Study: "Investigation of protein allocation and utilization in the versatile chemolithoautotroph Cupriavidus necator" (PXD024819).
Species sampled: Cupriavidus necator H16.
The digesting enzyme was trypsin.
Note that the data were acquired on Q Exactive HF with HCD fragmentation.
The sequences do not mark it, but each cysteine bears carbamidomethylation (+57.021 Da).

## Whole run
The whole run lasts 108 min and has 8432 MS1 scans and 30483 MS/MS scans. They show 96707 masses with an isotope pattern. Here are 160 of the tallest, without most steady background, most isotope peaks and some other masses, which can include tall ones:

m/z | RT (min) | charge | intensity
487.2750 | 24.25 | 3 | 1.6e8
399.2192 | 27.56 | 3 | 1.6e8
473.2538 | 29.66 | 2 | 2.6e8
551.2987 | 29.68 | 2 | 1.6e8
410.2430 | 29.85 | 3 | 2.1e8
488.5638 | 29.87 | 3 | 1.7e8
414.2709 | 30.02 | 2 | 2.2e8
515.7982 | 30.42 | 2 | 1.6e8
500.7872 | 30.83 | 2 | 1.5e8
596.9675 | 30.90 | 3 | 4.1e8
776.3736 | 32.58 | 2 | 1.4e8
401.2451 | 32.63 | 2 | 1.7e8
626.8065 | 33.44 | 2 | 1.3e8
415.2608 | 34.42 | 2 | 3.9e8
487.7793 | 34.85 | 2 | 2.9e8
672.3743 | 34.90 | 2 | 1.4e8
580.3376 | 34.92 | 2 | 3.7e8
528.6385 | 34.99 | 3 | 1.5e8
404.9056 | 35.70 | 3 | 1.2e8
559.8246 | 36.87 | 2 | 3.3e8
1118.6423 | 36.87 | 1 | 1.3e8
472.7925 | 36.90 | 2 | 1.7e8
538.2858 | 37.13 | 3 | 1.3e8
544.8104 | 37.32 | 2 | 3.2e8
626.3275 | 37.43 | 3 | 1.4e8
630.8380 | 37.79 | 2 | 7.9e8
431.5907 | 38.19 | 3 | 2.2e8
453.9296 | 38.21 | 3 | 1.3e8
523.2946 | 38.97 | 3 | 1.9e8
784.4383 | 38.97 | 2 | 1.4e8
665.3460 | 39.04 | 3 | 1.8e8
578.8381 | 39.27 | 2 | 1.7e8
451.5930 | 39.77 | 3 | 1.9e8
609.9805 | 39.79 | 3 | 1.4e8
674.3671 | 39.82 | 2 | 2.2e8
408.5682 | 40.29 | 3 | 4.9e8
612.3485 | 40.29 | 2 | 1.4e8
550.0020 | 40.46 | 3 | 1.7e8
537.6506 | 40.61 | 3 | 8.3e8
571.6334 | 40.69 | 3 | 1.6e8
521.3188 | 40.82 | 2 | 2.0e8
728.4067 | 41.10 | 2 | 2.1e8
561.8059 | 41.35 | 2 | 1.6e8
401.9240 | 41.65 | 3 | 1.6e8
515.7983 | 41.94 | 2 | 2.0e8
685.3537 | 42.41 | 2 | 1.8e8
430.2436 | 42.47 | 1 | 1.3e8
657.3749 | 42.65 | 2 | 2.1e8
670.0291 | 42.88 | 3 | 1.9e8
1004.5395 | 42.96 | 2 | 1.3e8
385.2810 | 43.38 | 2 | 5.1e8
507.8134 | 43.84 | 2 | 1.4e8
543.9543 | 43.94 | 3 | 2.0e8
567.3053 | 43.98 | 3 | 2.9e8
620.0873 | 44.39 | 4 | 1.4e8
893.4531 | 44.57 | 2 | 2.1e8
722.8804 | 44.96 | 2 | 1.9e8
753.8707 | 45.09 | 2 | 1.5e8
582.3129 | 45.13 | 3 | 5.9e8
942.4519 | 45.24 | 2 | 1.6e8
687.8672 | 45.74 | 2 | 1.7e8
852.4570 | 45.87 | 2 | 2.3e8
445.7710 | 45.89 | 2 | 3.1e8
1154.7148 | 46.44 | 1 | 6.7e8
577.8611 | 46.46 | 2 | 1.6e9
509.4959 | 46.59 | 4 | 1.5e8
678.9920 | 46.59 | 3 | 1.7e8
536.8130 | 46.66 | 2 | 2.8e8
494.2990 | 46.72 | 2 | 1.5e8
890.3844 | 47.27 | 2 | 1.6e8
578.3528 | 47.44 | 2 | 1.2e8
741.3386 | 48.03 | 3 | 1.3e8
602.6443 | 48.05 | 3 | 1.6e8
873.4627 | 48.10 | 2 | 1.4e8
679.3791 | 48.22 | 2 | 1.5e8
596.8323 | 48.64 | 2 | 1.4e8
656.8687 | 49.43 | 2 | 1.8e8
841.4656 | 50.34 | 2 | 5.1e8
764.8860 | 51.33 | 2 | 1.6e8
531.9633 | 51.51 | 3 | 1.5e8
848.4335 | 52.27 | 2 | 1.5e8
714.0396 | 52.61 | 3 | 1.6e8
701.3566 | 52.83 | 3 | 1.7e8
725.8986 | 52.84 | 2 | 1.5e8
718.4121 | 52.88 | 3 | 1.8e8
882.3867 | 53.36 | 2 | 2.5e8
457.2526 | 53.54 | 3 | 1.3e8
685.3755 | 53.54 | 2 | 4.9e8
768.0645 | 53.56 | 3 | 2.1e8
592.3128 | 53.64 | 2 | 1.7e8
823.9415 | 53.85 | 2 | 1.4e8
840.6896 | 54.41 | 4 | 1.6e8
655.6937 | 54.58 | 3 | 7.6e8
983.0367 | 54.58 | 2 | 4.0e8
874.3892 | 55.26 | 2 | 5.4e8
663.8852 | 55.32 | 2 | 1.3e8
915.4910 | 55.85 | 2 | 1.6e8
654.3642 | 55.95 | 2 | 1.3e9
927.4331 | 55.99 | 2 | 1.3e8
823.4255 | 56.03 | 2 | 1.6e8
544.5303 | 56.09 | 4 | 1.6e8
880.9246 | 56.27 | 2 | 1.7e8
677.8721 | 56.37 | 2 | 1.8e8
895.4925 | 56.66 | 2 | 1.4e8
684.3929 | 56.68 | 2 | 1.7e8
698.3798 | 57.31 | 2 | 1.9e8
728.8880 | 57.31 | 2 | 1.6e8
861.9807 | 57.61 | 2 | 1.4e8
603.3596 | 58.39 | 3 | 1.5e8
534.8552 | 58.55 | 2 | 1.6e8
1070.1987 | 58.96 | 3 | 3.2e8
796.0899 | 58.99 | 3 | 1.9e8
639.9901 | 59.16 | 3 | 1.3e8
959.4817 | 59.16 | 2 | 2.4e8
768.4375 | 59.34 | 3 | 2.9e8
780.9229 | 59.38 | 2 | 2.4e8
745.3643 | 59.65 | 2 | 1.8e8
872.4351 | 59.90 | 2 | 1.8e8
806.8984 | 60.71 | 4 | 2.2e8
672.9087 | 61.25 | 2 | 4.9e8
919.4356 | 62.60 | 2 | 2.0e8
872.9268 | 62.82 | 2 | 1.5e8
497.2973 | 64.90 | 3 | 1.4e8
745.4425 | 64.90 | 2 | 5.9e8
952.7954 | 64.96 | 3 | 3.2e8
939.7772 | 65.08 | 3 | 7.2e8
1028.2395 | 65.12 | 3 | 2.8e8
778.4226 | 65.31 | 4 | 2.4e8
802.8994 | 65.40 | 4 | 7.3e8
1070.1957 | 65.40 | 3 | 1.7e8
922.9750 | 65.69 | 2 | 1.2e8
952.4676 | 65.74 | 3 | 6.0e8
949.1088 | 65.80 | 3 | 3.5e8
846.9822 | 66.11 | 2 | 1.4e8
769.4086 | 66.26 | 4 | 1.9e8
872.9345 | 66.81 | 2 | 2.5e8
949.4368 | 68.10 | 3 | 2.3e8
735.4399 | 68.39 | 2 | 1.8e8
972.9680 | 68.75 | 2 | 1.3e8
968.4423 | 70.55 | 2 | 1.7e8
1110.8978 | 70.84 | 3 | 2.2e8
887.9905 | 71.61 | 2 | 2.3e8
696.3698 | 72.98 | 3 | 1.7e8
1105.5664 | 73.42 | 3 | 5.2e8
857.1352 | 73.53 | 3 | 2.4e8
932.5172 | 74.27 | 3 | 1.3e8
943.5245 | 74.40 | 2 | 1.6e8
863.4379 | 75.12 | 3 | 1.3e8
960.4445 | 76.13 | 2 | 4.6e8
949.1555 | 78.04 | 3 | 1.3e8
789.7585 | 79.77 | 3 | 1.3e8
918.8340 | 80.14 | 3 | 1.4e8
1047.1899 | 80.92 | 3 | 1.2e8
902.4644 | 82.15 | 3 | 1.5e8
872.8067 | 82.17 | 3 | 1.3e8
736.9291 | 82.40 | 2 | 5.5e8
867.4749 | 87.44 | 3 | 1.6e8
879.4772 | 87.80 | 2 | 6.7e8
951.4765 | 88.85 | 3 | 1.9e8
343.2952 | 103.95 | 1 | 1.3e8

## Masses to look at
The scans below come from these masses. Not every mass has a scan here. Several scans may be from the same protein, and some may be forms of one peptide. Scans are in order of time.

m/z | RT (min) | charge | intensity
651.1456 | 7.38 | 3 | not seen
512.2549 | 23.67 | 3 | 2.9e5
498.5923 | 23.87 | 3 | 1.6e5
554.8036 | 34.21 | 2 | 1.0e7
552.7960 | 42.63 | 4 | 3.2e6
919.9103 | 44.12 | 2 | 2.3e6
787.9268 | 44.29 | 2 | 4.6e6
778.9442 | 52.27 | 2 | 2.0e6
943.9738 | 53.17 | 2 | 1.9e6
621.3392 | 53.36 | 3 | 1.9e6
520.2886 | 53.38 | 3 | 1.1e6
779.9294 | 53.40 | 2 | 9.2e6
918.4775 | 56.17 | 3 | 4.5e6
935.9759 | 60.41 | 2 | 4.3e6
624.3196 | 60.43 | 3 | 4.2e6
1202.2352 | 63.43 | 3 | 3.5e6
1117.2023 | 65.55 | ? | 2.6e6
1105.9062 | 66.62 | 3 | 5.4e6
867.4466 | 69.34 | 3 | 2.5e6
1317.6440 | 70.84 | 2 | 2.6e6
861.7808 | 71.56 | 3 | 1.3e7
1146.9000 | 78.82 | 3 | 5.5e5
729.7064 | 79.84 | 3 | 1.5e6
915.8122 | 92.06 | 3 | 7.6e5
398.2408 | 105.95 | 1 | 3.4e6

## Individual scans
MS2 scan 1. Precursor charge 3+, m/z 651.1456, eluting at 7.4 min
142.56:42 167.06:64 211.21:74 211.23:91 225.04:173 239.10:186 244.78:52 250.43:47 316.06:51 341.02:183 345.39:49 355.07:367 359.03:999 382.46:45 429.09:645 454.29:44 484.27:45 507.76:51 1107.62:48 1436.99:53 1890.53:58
Assignment: no peptide assigned

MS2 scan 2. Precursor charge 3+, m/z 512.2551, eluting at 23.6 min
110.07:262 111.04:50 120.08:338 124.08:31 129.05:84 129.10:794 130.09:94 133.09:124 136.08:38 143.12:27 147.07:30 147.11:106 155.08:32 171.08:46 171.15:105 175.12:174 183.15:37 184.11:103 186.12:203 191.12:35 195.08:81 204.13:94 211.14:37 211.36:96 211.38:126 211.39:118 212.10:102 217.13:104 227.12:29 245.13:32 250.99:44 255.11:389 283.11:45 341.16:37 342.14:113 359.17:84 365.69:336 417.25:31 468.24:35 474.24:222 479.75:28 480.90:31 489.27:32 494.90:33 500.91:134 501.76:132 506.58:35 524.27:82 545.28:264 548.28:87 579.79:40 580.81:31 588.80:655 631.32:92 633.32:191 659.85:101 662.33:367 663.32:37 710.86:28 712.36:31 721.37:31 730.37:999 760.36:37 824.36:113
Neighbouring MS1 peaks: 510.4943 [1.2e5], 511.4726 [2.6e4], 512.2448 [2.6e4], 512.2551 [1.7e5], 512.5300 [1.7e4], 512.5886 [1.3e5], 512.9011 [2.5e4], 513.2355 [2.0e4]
Assignment: NPFSSSGKPSEIER
Est. probability: 0.99
From: SoxAX cytochrome complex subunit A (soxA, Q0K5U7)
Fragment annotation:
175.12 → y1
417.25 → y3
633.32 → y5
730.37 → y6
365.69 → y6²⁺
501.76 → y9²⁺
545.28 → y10²⁺
588.80 → y11²⁺
662.33 → y12²⁺
710.86 → y13²⁺
474.24 → y13³⁺
212.10 → b2
359.17 → b3
712.36 → y6-H2O
579.79 → y11-H2O²⁺
195.08 → b2-NH3
341.16 → b3-H2O
342.14 → b3-NH3
184.11 → a2
506.58 → parent-NH3³⁺
186.12 → internal GK
217.13 → internal PF-CO
245.13 → internal PF
120.08 → Imm-F

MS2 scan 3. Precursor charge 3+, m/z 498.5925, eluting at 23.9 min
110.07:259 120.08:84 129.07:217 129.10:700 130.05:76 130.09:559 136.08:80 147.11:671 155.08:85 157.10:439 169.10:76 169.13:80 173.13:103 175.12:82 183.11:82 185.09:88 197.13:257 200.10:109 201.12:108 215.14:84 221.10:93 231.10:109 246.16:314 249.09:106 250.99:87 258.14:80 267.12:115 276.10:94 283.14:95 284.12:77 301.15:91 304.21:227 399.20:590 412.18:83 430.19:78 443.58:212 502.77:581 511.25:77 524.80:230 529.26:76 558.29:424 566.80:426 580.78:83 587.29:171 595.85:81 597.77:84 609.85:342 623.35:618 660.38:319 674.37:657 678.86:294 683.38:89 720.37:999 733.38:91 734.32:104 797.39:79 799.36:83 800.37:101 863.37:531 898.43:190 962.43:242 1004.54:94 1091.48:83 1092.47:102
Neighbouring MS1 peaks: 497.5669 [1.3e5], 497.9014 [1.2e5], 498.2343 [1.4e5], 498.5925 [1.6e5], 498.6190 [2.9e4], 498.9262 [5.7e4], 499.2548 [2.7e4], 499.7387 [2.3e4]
Assignment: M[Oxidation]TLQGLTREEATK
Est. probability: 0.90
From: SoxAX cytochrome complex subunit A (soxA, Q0K5U7)
Fragment annotation:
147.11 → y1
733.38 → y6
1004.54 → y9
502.77 → y9²⁺
566.80 → y10²⁺
623.35 → y11²⁺
249.09 → b2
129.10 → y1-H2O
130.09 → y1-NH3
558.29 → y10-NH3²⁺
185.09 → b2-CH4SO
221.10 → a2

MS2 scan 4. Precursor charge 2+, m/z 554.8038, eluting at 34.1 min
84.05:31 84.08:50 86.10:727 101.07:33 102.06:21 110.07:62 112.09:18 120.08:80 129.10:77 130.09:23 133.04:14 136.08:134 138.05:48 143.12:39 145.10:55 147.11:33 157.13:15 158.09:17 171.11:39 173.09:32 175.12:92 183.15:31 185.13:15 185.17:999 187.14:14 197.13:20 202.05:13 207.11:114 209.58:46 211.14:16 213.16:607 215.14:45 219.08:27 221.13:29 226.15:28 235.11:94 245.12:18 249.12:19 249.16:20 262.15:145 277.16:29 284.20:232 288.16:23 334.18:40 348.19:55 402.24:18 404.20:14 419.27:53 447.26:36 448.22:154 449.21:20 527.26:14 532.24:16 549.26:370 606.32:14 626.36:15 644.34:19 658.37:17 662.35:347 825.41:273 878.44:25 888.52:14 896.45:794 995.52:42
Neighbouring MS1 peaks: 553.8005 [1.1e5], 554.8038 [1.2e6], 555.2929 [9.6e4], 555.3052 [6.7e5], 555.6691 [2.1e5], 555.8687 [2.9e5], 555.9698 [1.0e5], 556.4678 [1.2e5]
Assignment: LVAYLTGESR
Est. probability: 0.99
From: SoxAX cytochrome complex subunit A (soxA, Q0K5U7)
Fragment annotation:
175.12 → y1
262.15 → y2
448.22 → y4
549.26 → y5
662.35 → y6
825.41 → y7
896.45 → y8
995.52 → y9
213.16 → b2
284.20 → b3
447.26 → b4
158.09 → y1-NH3
245.12 → y2-NH3
532.24 → y5-NH3
644.34 → y6-H2O
404.20 → y7-H2O²⁺
878.44 → y8-H2O
185.17 → a2
419.27 → a4
143.12 → internal VA-CO
171.11 → internal VA
187.14 → internal LT-CO
197.13 → internal LT-H2O
207.11 → internal AY-CO
215.14 → internal LT
235.11 → internal AY
249.16 → internal YL-CO
277.16 → internal YL
334.18 → internal VAY
348.19 → internal AYL
84.05 → Imm-E-H2O
86.10 → Imm-L/I
102.06 → Imm-E
112.09 → Imm-R-NH3
136.08 → Imm-Y

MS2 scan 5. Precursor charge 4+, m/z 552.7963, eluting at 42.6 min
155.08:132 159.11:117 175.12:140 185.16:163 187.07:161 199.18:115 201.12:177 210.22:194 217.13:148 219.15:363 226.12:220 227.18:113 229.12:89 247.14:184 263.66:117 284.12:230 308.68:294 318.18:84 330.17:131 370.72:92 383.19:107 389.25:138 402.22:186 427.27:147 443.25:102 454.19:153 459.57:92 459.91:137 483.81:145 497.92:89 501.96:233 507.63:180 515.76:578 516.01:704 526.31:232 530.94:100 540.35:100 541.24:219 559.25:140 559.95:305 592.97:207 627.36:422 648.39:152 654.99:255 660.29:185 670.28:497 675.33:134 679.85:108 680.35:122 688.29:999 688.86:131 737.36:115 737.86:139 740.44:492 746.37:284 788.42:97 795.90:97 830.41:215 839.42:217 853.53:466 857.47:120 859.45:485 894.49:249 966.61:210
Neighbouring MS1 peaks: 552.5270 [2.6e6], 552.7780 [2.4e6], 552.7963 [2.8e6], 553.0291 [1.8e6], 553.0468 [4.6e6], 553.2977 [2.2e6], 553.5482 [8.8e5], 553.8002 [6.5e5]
Assignment: ESREGEPQTDIIILTHITR
Est. probability: 0.99
From: Homoserine dehydrogenase (thrA, Q0K9F8)
Fragment annotation:
175.12 → y1
389.25 → y3
526.31 → y4
263.66 → y4²⁺
627.36 → y5
740.44 → y6
370.72 → y6²⁺
853.53 → y7
427.27 → y7²⁺
966.61 → y8
483.81 → y8²⁺
540.35 → y9²⁺
648.39 → y11²⁺
507.63 → y13³⁺
559.25 → b5
688.29 → b6
541.24 → b5-H2O
670.28 → b6-H2O
660.29 → a6
284.12 → internal GEP
330.17 → internal TDI
443.25 → internal TDII

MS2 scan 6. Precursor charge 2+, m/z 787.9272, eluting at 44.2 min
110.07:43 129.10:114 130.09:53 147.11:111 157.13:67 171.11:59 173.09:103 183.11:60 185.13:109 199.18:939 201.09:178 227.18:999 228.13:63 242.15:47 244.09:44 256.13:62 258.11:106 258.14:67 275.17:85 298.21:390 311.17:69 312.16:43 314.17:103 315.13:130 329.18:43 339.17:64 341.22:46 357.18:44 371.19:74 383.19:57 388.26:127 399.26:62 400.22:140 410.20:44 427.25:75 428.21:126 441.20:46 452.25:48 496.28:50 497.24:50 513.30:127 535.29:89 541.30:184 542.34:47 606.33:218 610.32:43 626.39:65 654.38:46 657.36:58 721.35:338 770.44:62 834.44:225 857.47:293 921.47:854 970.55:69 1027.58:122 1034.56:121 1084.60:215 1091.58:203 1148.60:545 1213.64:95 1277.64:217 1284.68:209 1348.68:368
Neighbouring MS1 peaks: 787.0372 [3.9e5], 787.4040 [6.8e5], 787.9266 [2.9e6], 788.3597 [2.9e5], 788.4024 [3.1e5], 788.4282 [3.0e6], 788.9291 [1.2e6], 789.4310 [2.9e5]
Assignment: ILAEGGISIDAM[Oxidation]LQK
Est. probability: 0.99
From: Homoserine dehydrogenase (thrA, Q0K9F8)
Fragment annotation:
147.11 → y1
275.17 → y2
388.26 → y3
535.29 → y4
606.33 → y5
721.35 → y6
834.44 → y7
921.47 → y8
1034.56 → y9
1091.58 → y10
1148.60 → y11
1277.64 → y12
1348.68 → y13
227.18 → b2
298.21 → b3
427.25 → b4
541.30 → b6
654.38 → b7
129.10 → y1-H2O
130.09 → y1-NH3
258.14 → y2-NH3
657.36 → y6-CH4SO
770.44 → y7-CH4SO
857.47 → y8-CH4SO
970.55 → y9-CH4SO
1027.58 → y10-CH4SO
1084.60 → y11-CH4SO
1213.64 → y12-CH4SO
1284.68 → y13-CH4SO
199.18 → a2
399.26 → a4
513.30 → a6
626.39 → a7
157.13 → internal LA-CO
171.11 → internal GI
173.09 → internal AE-CO
185.13 → internal LA
201.09 → internal AE
228.13 → internal GGI
242.15 → internal LQ
244.09 → internal EGG
258.11 → internal AEG
314.17 → internal LAE
315.13 → internal AEGG
357.18 → internal EGGI
371.19 → internal LAEG

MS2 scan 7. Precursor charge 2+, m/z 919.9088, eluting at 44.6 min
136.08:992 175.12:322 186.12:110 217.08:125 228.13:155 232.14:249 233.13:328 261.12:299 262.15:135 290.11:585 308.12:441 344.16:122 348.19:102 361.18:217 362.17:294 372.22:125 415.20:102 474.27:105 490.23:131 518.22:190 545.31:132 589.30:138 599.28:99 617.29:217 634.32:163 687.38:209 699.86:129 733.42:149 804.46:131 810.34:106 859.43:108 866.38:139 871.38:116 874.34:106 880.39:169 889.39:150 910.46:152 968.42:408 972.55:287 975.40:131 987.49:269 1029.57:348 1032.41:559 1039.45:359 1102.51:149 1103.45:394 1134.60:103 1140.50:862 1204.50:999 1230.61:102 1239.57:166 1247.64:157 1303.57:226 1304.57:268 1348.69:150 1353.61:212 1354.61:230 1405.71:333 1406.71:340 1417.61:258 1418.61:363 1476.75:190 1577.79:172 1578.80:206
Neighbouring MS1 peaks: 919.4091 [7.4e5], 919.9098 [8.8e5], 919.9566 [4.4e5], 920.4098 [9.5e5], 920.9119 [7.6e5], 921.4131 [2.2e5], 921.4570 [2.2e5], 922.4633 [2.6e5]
Assignment: unknown
Some peaks fit a peptide that may have been co-isolated: GSYLNVTAGTMEEM[Oxidation]YR, charge 2, m/z 919.41; its peaks: y1 175.12, b3 308.12, b6 634.32, y6 874.34, y7 975.40, y8 1032.41, y9 1103.45, y10 1204.50, y11 1303.57, y12 1417.61

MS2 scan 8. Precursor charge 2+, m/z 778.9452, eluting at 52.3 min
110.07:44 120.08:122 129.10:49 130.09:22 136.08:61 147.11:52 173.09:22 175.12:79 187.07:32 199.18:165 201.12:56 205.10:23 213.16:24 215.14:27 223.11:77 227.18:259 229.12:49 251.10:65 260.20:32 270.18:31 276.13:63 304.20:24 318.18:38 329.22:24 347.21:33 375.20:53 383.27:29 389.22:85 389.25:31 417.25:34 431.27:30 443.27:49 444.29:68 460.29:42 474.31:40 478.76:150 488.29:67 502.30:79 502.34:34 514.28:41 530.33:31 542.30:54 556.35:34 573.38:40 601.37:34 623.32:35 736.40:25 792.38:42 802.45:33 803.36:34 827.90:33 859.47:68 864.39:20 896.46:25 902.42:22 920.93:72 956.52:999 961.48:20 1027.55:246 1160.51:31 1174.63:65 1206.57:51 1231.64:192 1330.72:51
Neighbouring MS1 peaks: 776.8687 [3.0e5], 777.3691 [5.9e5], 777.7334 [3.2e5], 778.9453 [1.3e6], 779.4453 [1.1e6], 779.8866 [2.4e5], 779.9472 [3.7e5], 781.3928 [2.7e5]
Assignment: LLVGFAPGGSVDVVAR
Est. probability: 0.95
From: ABC transporter substrate-binding protein (H16_B0331, Q0K4E3)
Fragment annotation:
175.12 → y1
444.29 → y4
802.45 → y8
859.47 → y9
956.52 → y10
478.76 → y10²⁺
1027.55 → y11
514.28 → y11²⁺
1174.63 → y12
1231.64 → y13
1330.72 → y14
227.18 → b2
383.27 → b4
530.33 → b5
601.37 → b6
199.18 → a2
502.34 → a5
573.38 → a6
205.10 → internal GF
213.16 → internal LV
270.18 → internal LVG
276.13 → internal GFA
375.20 → internal VGFA
417.25 → internal LVGF
120.08 → Imm-F

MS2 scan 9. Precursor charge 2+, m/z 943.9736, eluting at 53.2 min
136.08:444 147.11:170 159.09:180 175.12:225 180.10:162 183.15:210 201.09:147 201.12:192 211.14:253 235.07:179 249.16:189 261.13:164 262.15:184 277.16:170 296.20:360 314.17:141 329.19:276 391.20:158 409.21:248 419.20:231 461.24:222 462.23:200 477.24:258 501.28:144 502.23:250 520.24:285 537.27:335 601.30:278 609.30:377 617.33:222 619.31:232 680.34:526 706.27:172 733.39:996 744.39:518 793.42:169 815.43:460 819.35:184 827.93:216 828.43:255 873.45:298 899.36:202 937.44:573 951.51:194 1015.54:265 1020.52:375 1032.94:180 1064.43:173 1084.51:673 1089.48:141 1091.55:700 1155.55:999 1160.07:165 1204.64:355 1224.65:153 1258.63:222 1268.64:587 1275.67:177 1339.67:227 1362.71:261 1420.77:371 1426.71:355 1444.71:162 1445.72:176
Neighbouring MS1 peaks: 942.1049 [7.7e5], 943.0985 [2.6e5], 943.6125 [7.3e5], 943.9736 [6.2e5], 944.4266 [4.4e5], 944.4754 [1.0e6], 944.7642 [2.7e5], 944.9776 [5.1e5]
Assignment: VTLM[Oxidation]SAIAFGM[Oxidation]PVQFDK
Est. probability: 0.99
From: Homoserine dehydrogenase (thrA, Q0K9F8)
Fragment annotation:
147.11 → y1
409.21 → y3
537.27 → y4
733.39 → y6
937.44 → y8
1084.51 → y9
1155.55 → y10
1268.64 → y11
1339.67 → y12
1426.71 → y13
201.12 → b2
461.24 → b4
619.31 → b6
391.20 → y3-H2O
520.24 → y4-NH3
873.45 → y8-CH4SO
1020.52 → y9-CH4SO
1091.55 → y10-CH4SO
1204.64 → y11-CH4SO
1275.67 → y12-CH4SO
1362.71 → y13-CH4SO
296.20 → b3-H2O
601.30 → b6-H2O
419.20 → internal LM[Oxidation]SA

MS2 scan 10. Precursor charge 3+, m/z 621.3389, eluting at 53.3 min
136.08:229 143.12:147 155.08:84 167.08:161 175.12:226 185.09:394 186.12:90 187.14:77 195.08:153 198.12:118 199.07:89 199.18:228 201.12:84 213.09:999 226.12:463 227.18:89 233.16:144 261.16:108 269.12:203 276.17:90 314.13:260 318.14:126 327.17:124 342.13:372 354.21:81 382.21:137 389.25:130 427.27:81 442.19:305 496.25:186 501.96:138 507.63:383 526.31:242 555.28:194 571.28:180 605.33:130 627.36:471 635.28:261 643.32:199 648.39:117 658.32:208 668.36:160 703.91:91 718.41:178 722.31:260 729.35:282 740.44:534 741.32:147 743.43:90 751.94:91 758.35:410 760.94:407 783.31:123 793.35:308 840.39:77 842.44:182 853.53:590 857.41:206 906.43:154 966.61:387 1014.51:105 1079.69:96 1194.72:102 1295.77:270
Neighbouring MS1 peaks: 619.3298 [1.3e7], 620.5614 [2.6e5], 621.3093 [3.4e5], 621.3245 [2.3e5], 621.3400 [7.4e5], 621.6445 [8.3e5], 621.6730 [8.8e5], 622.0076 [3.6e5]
Relative to scan 5, this peptide measures about 346.16 Da lighter. The peaks in common include scan 5's y4, y5, y6, y7, y7²⁺, y8, y11²⁺ and y13³⁺. Shifted by that mass: that scan's b5 to 213.09 (b2 here), b6 to 342.13 (b3 here).
Assignment: [Delta:H(2)C(2)]-EGEPQTDIIILTHITR
Est. probability: 0.90
From: Homoserine dehydrogenase (thrA, Q0K9F8)
Fragment annotation:
175.12 → y1
276.17 → y2
389.25 → y3
526.31 → y4
627.36 → y5
740.44 → y6
853.53 → y7
427.27 → y7²⁺
966.61 → y8
1079.69 → y9
1194.72 → y10
1295.77 → y11
648.39 → y11²⁺
760.94 → y13²⁺
507.63 → y13³⁺
213.09 → b2
342.13 → b3
783.31 → b7
186.12 → y3-H2O²⁺
703.91 → y12-NH3²⁺
751.94 → y13-H2O²⁺
195.08 → b2-H2O
185.09 → a2
314.13 → a3
198.12 → internal PQ-CO
199.18 → internal II-CO
226.12 → internal PQ
227.18 → internal II
327.17 → internal PQT
442.19 → internal PQTD
555.28 → internal PQTDI
668.36 → internal PQTDII

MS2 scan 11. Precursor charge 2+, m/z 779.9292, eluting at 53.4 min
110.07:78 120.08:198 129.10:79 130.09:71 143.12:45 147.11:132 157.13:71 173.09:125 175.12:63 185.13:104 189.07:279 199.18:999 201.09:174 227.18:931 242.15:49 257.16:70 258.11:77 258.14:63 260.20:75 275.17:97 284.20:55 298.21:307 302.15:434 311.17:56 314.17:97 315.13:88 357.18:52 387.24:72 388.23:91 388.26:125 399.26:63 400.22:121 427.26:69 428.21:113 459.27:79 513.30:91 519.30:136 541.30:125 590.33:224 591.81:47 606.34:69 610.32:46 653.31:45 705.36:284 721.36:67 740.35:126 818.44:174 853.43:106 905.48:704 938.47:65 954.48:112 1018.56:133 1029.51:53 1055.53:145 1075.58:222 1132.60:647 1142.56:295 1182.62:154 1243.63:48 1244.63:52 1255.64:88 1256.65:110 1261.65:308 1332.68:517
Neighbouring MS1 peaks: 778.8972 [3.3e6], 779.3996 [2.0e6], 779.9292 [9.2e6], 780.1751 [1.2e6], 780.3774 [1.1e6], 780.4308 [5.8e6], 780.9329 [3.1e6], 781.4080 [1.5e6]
Relative to scan 6, the neutral mass is about 16.00 Da lighter. Recurring here: that scan's b2, b3, b4, b6, y1, y2 and y3. Shifted by that mass: scan 6's y4 to 519.30, y5 to 590.33, y6 to 705.36, y7 to 818.44, y8 to 905.48.
Assignment: ILAEGGISIDAMLQK
Est. probability: 0.99
From: Homoserine dehydrogenase (thrA, Q0K9F8)
Fragment annotation:
147.11 → y1
275.17 → y2
388.26 → y3
519.30 → y4
590.33 → y5
705.36 → y6
818.44 → y7
905.48 → y8
1018.56 → y9
1075.58 → y10
1132.60 → y11
1261.65 → y12
1332.68 → y13
227.18 → b2
298.21 → b3
427.26 → b4
541.30 → b6
129.10 → y1-H2O
130.09 → y1-NH3
257.16 → y2-H2O
258.14 → y2-NH3
1243.63 → y12-H2O
1244.63 → y12-NH3
199.18 → a2
399.26 → a4
513.30 → a6
157.13 → internal LA-CO
173.09 → internal AE-CO
185.13 → internal LA
201.09 → internal AE
242.15 → internal LQ
258.11 → internal AEG
314.17 → internal LAE
315.13 → internal AEGG
357.18 → internal EGGI
Probable co-eluting peptide: MGLLSTTLSYDDLK, charge 2, m/z 778.90; its peaks: b2 189.07, y2 260.20, b3 302.15, y5 653.31, y6 740.35, y7 853.43, y8 954.48, y9 1055.53, y10 1142.56, y11 1255.64

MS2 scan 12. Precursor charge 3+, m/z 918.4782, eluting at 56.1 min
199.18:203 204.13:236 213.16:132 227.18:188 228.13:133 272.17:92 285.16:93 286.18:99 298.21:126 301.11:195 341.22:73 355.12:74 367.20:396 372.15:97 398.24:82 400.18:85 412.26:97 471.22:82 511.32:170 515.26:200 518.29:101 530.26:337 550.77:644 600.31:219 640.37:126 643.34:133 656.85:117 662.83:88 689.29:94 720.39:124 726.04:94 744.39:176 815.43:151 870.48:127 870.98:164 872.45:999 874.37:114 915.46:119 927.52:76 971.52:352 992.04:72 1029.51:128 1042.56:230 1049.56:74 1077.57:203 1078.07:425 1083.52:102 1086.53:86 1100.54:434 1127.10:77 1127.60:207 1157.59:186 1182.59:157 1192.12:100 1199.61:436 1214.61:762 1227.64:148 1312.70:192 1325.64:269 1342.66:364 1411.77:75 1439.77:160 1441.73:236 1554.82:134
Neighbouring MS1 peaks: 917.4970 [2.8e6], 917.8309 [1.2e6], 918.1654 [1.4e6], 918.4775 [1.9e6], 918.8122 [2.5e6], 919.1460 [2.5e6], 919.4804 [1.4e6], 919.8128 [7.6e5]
Assignment: LIANVEGAM[Oxidation]NAVLVQGDAVGATLYYGK
Est. probability: 0.99
From: Homoserine dehydrogenase (thrA, Q0K9F8)
Fragment annotation:
204.13 → y2
367.20 → y3
530.26 → y4
643.34 → y5
744.39 → y6
815.43 → y7
872.45 → y8
971.52 → y9
1042.56 → y10
1157.59 → y11
1214.61 → y12
1342.66 → y13
1441.73 → y14
1554.82 → y15
227.18 → b2
298.21 → b3
412.26 → b4
511.32 → b5
640.37 → b6
915.46 → b9
1029.51 → b10
1100.54 → b11
1199.61 → b12
1312.70 → b13
1411.77 → b14
1325.64 → y13-NH3
662.83 → y13-H2O²⁺
1083.52 → b11-NH3
1182.59 → b12-NH3
199.18 → a2
213.16 → internal VL
228.13 → internal VQ
285.16 → internal ANV
286.18 → internal ATL
301.11 → internal QGD
341.22 → internal LVQ
372.15 → internal QGDA
398.24 → internal IANV
400.18 → internal NVEG

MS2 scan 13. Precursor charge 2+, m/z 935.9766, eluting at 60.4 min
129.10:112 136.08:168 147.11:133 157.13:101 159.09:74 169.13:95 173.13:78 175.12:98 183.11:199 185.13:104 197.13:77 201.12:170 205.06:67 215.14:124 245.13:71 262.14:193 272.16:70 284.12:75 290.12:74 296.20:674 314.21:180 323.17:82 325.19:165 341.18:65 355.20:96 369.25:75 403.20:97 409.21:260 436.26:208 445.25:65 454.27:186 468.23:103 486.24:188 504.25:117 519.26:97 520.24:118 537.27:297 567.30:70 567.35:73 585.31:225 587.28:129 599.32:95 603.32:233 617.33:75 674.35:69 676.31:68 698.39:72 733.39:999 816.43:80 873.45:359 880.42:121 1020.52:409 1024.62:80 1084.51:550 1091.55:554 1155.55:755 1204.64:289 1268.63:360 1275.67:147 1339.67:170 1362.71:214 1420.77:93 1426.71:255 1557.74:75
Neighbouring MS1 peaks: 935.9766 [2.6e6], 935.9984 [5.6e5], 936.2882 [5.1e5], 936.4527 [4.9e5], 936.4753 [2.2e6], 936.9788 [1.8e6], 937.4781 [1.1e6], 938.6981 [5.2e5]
Against scan 9, the neutral mass is about 15.99 Da lighter. The peaks in common include scan 9's y3, y4, y6, y9, y10, y11, y12 and y13. Shifted by that mass: that scan's b4 to 445.25, b6 to 603.32.
Assignment: VTLMSAIAFGM[Oxidation]PVQFDK
Est. probability: 0.99
From: Homoserine dehydrogenase (thrA, Q0K9F8)
Fragment annotation:
147.11 → y1
262.14 → y2
409.21 → y3
537.27 → y4
733.39 → y6
880.42 → y7
1084.51 → y9
1155.55 → y10
1268.63 → y11
1339.67 → y12
1426.71 → y13
1557.74 → y14
201.12 → b2
314.21 → b3
445.25 → b4
603.32 → b6
129.10 → y1-H2O
519.26 → y4-H2O
520.24 → y4-NH3
816.43 → y7-CH4SO
873.45 → y8-CH4SO
1020.52 → y9-CH4SO
1091.55 → y10-CH4SO
1204.64 → y11-CH4SO
1275.67 → y12-CH4SO
1362.71 → y13-CH4SO
183.11 → b2-H2O
296.20 → b3-H2O
585.31 → b6-H2O
698.39 → b7-H2O
173.13 → a2
157.13 → internal AI-CO
169.13 → internal PV-CO
185.13 → internal AI
197.13 → internal PV
205.06 → internal GM[Oxidation]
215.14 → internal TL
245.13 → internal LM
272.16 → internal SAI
290.12 → internal MSA
325.19 → internal PVQ
403.20 → internal LMSA
587.28 → internal PVQFD

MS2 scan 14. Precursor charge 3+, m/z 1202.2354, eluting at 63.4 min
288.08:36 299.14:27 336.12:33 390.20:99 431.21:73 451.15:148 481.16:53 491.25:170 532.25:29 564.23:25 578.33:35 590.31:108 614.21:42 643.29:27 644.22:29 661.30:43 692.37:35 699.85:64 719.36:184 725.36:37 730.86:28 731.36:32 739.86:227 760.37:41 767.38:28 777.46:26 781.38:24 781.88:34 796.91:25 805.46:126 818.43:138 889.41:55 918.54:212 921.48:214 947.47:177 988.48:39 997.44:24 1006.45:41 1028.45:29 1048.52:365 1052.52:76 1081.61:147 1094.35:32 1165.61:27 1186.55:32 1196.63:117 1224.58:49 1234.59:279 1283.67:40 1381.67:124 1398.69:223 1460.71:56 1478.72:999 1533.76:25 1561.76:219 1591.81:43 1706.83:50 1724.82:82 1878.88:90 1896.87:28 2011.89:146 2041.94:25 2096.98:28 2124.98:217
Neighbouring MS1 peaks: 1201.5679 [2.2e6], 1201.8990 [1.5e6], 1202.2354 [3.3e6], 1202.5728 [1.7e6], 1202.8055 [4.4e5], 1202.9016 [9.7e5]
Assignment: LVVEHGGLLYDSDYYGDDLPFWTEVEVTGGEK with an M+2 precursor
Est. probability: 0.99
From: Chitooligosaccharide deacetylase (H16_B2483, Q0JYA9)
Fragment annotation:
390.20 → y4
491.25 → y5
590.31 → y6
719.36 → y7
818.43 → y8
947.47 → y9
1048.52 → y10
1234.59 → y11
1381.67 → y12
1478.72 → y13
739.86 → y13²⁺
1591.81 → y14
1706.83 → y15
1878.88 → y17
2041.94 → y18
578.33 → b5
692.37 → b7
805.46 → b8
918.54 → b9
1081.61 → b10
1196.63 → b11
1283.67 → b12
1398.69 → b13
699.85 → b13²⁺
1561.76 → b14
781.38 → b14²⁺
1724.82 → b15
1896.87 → b17
2011.89 → b18
1006.45 → b18²⁺
2124.98 → b19
1460.71 → y13-H2O
730.86 → y13-H2O²⁺
997.44 → b18-H2O²⁺
777.46 → a8
1533.76 → a14
2096.98 → a19
288.08 → internal GDD
336.12 → internal YGD
431.21 → internal PFW
451.15 → internal YGDD
481.16 → internal YDSD
532.25 → internal PFWT
661.30 → internal PFWTE
760.37 → internal PFWTEV
731.36 → y13-H2O²⁺ 13C
781.88 → b14²⁺ 13C

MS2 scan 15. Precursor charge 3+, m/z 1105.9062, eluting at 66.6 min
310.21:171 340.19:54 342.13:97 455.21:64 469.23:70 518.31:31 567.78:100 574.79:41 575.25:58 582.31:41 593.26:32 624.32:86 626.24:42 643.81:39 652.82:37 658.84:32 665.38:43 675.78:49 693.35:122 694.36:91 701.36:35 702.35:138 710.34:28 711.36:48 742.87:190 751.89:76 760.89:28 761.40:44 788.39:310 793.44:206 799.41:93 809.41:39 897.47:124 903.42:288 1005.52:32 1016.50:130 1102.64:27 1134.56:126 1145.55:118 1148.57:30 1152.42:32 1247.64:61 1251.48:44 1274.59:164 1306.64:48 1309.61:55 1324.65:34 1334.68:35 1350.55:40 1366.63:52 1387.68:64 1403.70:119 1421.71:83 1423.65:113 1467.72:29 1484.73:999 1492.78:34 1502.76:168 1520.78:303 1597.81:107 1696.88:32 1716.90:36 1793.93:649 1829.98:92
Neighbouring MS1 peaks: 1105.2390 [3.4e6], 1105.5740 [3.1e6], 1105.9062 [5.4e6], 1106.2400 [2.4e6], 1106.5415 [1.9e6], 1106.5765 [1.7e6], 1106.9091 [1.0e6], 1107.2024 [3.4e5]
Assignment: VPHLAFQPDELSSVPVLPIEEIN[Deamidated]SSYYLR with an M+2 precursor
Est. probability: 0.90
From: Homoserine dehydrogenase (thrA, Q0K9F8)
Fragment annotation:
701.36 → y5
788.39 → y6
903.42 → y7
1016.50 → y8
1145.55 → y9
1274.59 → y10
1387.68 → y11
1484.73 → y12
742.87 → y12²⁺
1597.81 → y13
799.41 → y13²⁺
1696.88 → y14
1793.93 → y15
897.47 → y15²⁺
518.31 → b5
665.38 → b6
793.44 → b7
1005.52 → b9
1134.56 → b10
567.78 → b10²⁺
1247.64 → b11
624.32 → b11²⁺
1334.68 → b12
1421.71 → b13
711.36 → b13²⁺
1520.78 → b14
760.89 → b14²⁺
809.41 → b15²⁺
1716.90 → b16
1829.98 → b17
658.84 → b12-H2O²⁺
1403.70 → b13-H2O
702.35 → b13-H2O²⁺
1502.76 → b14-H2O
751.89 → b14-H2O²⁺
1492.78 → a14
310.21 → internal PVL
340.19 → internal PIE
342.13 → internal PDE
455.21 → internal PDEL
469.23 → internal PIEE
582.31 → internal PIEEI
694.36 → internal PHLAFQ
761.40 → b14²⁺ 13C

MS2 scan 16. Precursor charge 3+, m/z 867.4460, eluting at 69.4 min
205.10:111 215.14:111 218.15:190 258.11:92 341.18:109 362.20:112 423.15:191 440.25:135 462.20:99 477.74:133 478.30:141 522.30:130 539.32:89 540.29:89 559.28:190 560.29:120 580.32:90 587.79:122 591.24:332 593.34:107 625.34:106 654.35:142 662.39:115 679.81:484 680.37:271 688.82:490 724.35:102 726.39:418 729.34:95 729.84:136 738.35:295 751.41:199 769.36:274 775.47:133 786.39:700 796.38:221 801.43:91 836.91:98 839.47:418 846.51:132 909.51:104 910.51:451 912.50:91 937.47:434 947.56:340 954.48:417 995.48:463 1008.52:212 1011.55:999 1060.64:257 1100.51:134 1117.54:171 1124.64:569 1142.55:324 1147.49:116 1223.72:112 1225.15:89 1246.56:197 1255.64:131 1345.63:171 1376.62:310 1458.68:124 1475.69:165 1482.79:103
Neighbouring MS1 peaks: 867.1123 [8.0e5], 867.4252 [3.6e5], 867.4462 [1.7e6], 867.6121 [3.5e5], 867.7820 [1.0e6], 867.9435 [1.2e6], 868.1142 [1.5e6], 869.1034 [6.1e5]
Assignment: QQRFPEPAYGSDVITALTM[Oxidation]FLAK with an M+1 precursor
Est. probability: 0.99
From: SoxAX cytochrome complex subunit A (soxA, Q0K5U7)
Fragment annotation:
218.15 → y2
478.30 → y4
625.34 → y5
726.39 → y6
839.47 → y7
910.51 → y8
1011.55 → y9
1124.64 → y10
1223.72 → y11
1482.79 → y14
560.29 → b4
786.39 → b6
954.48 → b8
477.74 → b8²⁺
1117.54 → b9
559.28 → b9²⁺
587.79 → b10²⁺
1376.62 → b12
688.82 → b12²⁺
1475.69 → b13
738.35 → b13²⁺
662.39 → y6-CH4SO
775.47 → y7-CH4SO
846.51 → y8-CH4SO
947.56 → y9-CH4SO
1060.64 → y10-CH4SO
769.36 → b6-NH3
1100.51 → b9-NH3
679.81 → b12-H2O²⁺
729.34 → b13-H2O²⁺
729.84 → b13-NH3²⁺
836.91 → b15-NH3²⁺
215.14 → internal IT
423.15 → internal YGSD
591.24 → internal PAYGSD

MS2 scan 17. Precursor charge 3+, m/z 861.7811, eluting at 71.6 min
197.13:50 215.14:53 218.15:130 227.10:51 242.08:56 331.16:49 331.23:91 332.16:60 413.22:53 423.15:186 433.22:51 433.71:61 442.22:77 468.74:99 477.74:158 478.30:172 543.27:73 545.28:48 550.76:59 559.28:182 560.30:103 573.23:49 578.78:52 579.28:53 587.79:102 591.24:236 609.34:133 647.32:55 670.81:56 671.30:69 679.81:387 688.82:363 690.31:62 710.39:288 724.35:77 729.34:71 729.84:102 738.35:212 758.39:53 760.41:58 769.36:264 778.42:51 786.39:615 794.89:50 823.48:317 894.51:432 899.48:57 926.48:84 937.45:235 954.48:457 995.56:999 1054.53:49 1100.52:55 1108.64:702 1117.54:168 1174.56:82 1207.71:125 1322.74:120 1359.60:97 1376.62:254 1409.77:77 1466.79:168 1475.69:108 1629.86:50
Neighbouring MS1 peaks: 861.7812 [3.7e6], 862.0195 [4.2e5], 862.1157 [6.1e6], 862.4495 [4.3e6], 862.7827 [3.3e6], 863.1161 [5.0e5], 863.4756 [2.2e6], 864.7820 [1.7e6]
Assignment: QQRFPEPAYGSDVITALTMFLAK
Est. probability: 0.99
From: SoxAX cytochrome complex subunit A (soxA, Q0K5U7)
Fragment annotation:
218.15 → y2
331.23 → y3
478.30 → y4
609.34 → y5
710.39 → y6
823.48 → y7
894.51 → y8
995.56 → y9
1108.64 → y10
1207.71 → y11
1322.74 → y12
1409.77 → y13
1466.79 → y14
1629.86 → y15
899.48 → y17²⁺
413.22 → b3
560.30 → b4
786.39 → b6
442.22 → b7²⁺
954.48 → b8
477.74 → b8²⁺
1117.54 → b9
559.28 → b9²⁺
1174.56 → b10
587.79 → b10²⁺
1376.62 → b12
688.82 → b12²⁺
1475.69 → b13
738.35 → b13²⁺
794.89 → b14²⁺
543.27 → b4-NH3
769.36 → b6-NH3
433.22 → b7-H2O²⁺
433.71 → b7-NH3²⁺
937.45 → b8-NH3
468.74 → b8-H2O²⁺
1100.52 → b9-NH3
550.76 → b9-NH3²⁺
578.78 → b10-H2O²⁺
579.28 → b10-NH3²⁺
1359.60 → b12-NH3
679.81 → b12-H2O²⁺
729.34 → b13-H2O²⁺
758.39 → a6
926.48 → a8
197.13 → internal IT-H2O
215.14 → internal IT
227.10 → internal PE
332.16 → internal PAY
423.15 → internal YGSD
591.24 → internal PAYGSD
729.84 → b13-H2O²⁺ 13C

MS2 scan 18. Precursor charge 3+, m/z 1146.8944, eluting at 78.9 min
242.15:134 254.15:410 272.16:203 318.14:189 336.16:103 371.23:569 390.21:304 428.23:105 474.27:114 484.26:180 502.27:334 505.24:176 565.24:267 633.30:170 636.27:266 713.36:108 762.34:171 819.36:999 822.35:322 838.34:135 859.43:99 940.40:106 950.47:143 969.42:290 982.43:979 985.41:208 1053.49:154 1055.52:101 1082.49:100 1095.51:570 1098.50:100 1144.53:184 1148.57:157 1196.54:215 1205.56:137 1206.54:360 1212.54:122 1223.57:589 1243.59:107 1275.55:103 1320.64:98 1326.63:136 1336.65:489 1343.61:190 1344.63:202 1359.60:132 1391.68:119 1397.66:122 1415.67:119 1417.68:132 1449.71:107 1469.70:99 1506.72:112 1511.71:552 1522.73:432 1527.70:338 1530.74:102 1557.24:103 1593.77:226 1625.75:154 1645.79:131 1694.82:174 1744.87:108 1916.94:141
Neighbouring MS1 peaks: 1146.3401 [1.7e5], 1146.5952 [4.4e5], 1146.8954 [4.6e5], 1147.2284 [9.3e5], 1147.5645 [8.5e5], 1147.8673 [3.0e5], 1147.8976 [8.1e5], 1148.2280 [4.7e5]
Assignment: GTIVMPNPASSGTGFLDVTAWLQLYGEQDGWK
Est. probability: 0.99
From: 2-aminoethylphosphonate ABC transporter substrate-binding protein (H16_B1950, Q0JZU2)
Fragment annotation:
390.21 → y3
505.24 → y4
633.30 → y5
762.34 → y6
819.36 → y7
982.43 → y8
1095.51 → y9
1223.57 → y10
1336.65 → y11
1522.73 → y12
1593.77 → y13
1694.82 → y14
272.16 → b3
371.23 → b4
502.27 → b5
713.36 → b7
1055.52 → b11
1417.68 → b15
1645.79 → b17
1744.87 → b18
1916.94 → b20
1205.56 → y10-H2O
1206.54 → y10-NH3
254.15 → b3-H2O
484.26 → b5-H2O
950.47 → b10-H2O
474.27 → a5
242.15 → internal LQ
428.23 → internal WLQ

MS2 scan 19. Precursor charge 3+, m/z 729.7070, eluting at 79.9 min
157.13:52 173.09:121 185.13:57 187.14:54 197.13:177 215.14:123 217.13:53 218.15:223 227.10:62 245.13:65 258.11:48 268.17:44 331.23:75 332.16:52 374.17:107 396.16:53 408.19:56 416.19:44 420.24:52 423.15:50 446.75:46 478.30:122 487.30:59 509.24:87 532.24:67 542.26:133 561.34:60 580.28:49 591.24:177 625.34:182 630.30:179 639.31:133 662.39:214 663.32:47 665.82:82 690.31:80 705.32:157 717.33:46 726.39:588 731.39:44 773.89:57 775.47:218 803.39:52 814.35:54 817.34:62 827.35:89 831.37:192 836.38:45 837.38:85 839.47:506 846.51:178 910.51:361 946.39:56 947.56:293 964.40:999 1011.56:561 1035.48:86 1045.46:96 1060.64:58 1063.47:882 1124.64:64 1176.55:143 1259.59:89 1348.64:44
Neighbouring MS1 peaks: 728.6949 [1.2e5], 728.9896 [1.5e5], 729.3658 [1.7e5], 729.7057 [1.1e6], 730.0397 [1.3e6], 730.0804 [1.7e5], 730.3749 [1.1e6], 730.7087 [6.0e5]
Against scan 17, this peptide measures about 396.22 Da lighter. Recurring here: scan 17's y2, y3 and y4.
Assignment: FPEPAYGSDVITALTM[Oxidation]FLAK
Est. probability: 0.95
From: SoxAX cytochrome complex subunit A (soxA, Q0K5U7)
Fragment annotation:
218.15 → y2
331.23 → y3
478.30 → y4
625.34 → y5
726.39 → y6
839.47 → y7
420.24 → y7²⁺
910.51 → y8
1011.56 → y9
1124.64 → y10
245.13 → b2
374.17 → b3
542.26 → b5
705.32 → b6
964.40 → b9
1063.47 → b10
1176.55 → b11
1348.64 → b13
561.34 → y5-CH4SO
662.39 → y6-CH4SO
775.47 → y7-CH4SO
846.51 → y8-CH4SO
446.75 → y8-H2O²⁺
947.56 → y9-CH4SO
1060.64 → y10-CH4SO
831.37 → b8-H2O
946.39 → b9-H2O
1045.46 → b10-H2O
1259.59 → b12-H2O
217.13 → a2
1035.48 → a10
157.13 → internal AL-CO
173.09 → internal TA
185.13 → internal AL
187.14 → internal IT-CO
197.13 → internal IT-H2O
215.14 → internal IT
227.10 → internal PE
332.16 → internal PAY
396.16 → internal TM[Oxidation]F
408.19 → internal M[Oxidation]FL
423.15 → internal YGSD
509.24 → internal LTM[Oxidation]F
591.24 → internal PAYGSD

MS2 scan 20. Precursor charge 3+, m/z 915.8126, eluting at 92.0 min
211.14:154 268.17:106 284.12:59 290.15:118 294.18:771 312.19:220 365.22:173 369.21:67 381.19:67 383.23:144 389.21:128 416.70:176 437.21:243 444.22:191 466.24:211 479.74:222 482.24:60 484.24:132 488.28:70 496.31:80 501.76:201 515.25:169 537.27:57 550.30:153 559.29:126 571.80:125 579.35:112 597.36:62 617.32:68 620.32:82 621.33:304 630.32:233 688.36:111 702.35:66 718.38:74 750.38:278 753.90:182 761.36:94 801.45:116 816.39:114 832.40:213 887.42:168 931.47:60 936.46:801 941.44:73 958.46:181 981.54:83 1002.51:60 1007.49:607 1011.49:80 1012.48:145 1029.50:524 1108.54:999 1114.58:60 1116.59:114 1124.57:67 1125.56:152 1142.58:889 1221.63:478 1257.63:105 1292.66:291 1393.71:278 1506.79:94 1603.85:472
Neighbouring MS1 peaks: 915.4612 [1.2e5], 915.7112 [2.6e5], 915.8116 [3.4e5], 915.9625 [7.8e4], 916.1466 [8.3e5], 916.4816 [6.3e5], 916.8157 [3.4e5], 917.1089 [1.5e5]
Assignment: PASLDFANAAALPLTAITAWEALFDR
Est. probability: 0.99
From: Zinc-type alcohol dehydrogenase-like protein (H16_B1699, Q0K0J0)
Fragment annotation:
290.15 → y2
437.21 → y3
550.30 → y4
621.33 → y5
750.38 → y6
936.46 → y7
1007.49 → y8
1108.54 → y9
1221.63 → y10
1292.66 → y11
1393.71 → y12
1506.79 → y13
753.90 → y13²⁺
1603.85 → y14
369.21 → b4
484.24 → b5
702.35 → b7
816.39 → b8
887.42 → b9
958.46 → b10
1029.50 → b11
1142.58 → b12
941.44 → b10-NH3
1011.49 → b11-H2O
1012.48 → b11-NH3
1124.57 → b12-H2O
1125.56 → b12-NH3
1114.58 → a12
211.14 → internal LP
294.18 → internal PLT-H2O
312.19 → internal PLT
383.23 → internal PLTA
496.31 → internal PLTAI
597.36 → internal PLTAIT

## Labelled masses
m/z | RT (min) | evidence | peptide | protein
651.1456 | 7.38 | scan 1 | unlabelled | -
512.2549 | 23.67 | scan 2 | NPFSSSGKPSEIER | soxA
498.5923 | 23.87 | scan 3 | M[Oxidation]TLQGLTREEATK | soxA
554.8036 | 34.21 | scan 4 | LVAYLTGESR | soxA
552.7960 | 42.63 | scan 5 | ESREGEPQTDIIILTHITR | thrA
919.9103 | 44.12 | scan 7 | unlabelled | -
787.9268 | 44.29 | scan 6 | ILAEGGISIDAM[Oxidation]LQK | thrA
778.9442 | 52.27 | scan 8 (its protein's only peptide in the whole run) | LLVGFAPGGSVDVVAR | ABC transporter substrate-binding protein (Q0K4E3) (rests on one peptide)
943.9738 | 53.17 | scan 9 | VTLM[Oxidation]SAIAFGM[Oxidation]PVQFDK | thrA
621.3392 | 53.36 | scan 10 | [Delta:H(2)C(2)]-EGEPQTDIIILTHITR | thrA
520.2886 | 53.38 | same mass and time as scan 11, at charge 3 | ILAEGGISIDAMLQK | thrA
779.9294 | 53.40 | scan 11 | ILAEGGISIDAMLQK | thrA
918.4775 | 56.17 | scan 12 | LIANVEGAM[Oxidation]NAVLVQGDAVGATLYYGK | thrA
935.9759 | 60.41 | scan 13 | VTLMSAIAFGM[Oxidation]PVQFDK | thrA
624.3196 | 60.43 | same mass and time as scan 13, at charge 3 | VTLMSAIAFGM[Oxidation]PVQFDK | thrA
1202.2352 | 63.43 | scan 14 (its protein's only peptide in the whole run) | LVVEHGGLLYDSDYYGDDLPFWTEVEVTGGEK with an M+2 precursor | Chitooligosaccharide deacetylase (Q0JYA9) (rests on one peptide)
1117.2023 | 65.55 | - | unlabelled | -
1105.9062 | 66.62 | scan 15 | VPHLAFQPDELSSVPVLPIEEIN[Deamidated]SSYYLR with an M+2 precursor | thrA
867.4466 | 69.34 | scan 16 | QQRFPEPAYGSDVITALTM[Oxidation]FLAK with an M+1 precursor | soxA
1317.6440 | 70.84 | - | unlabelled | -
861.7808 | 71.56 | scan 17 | QQRFPEPAYGSDVITALTMFLAK | soxA
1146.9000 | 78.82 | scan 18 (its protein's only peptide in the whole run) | GTIVMPNPASSGTGFLDVTAWLQLYGEQDGWK | 2-aminoethylphosphonate ABC transporter substrate-binding protein (Q0JZU2) (rests on one peptide)
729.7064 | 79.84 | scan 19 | FPEPAYGSDVITALTM[Oxidation]FLAK | soxA
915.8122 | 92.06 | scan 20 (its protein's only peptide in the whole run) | PASLDFANAAALPLTAITAWEALFDR | Zinc-type alcohol dehydrogenase-like protein (Q0K0J0) (rests on one peptide)
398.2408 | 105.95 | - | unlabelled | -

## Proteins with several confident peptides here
- Scans 2, 3, 4, 16, 17 and 19: 5 peptides of SoxAX cytochrome complex subunit A (soxA, Q0K5U7). These scans cover residues 113-149 and 239-261 of its 275 residues.
- Scans 5, 6, 9, 10, 11, 12, 13 and 15: 6 peptides of Homoserine dehydrogenase (thrA, Q0K9F8). These scans cover residues 206-222, 273-299, 329-357 and 373-406 of its 436 residues.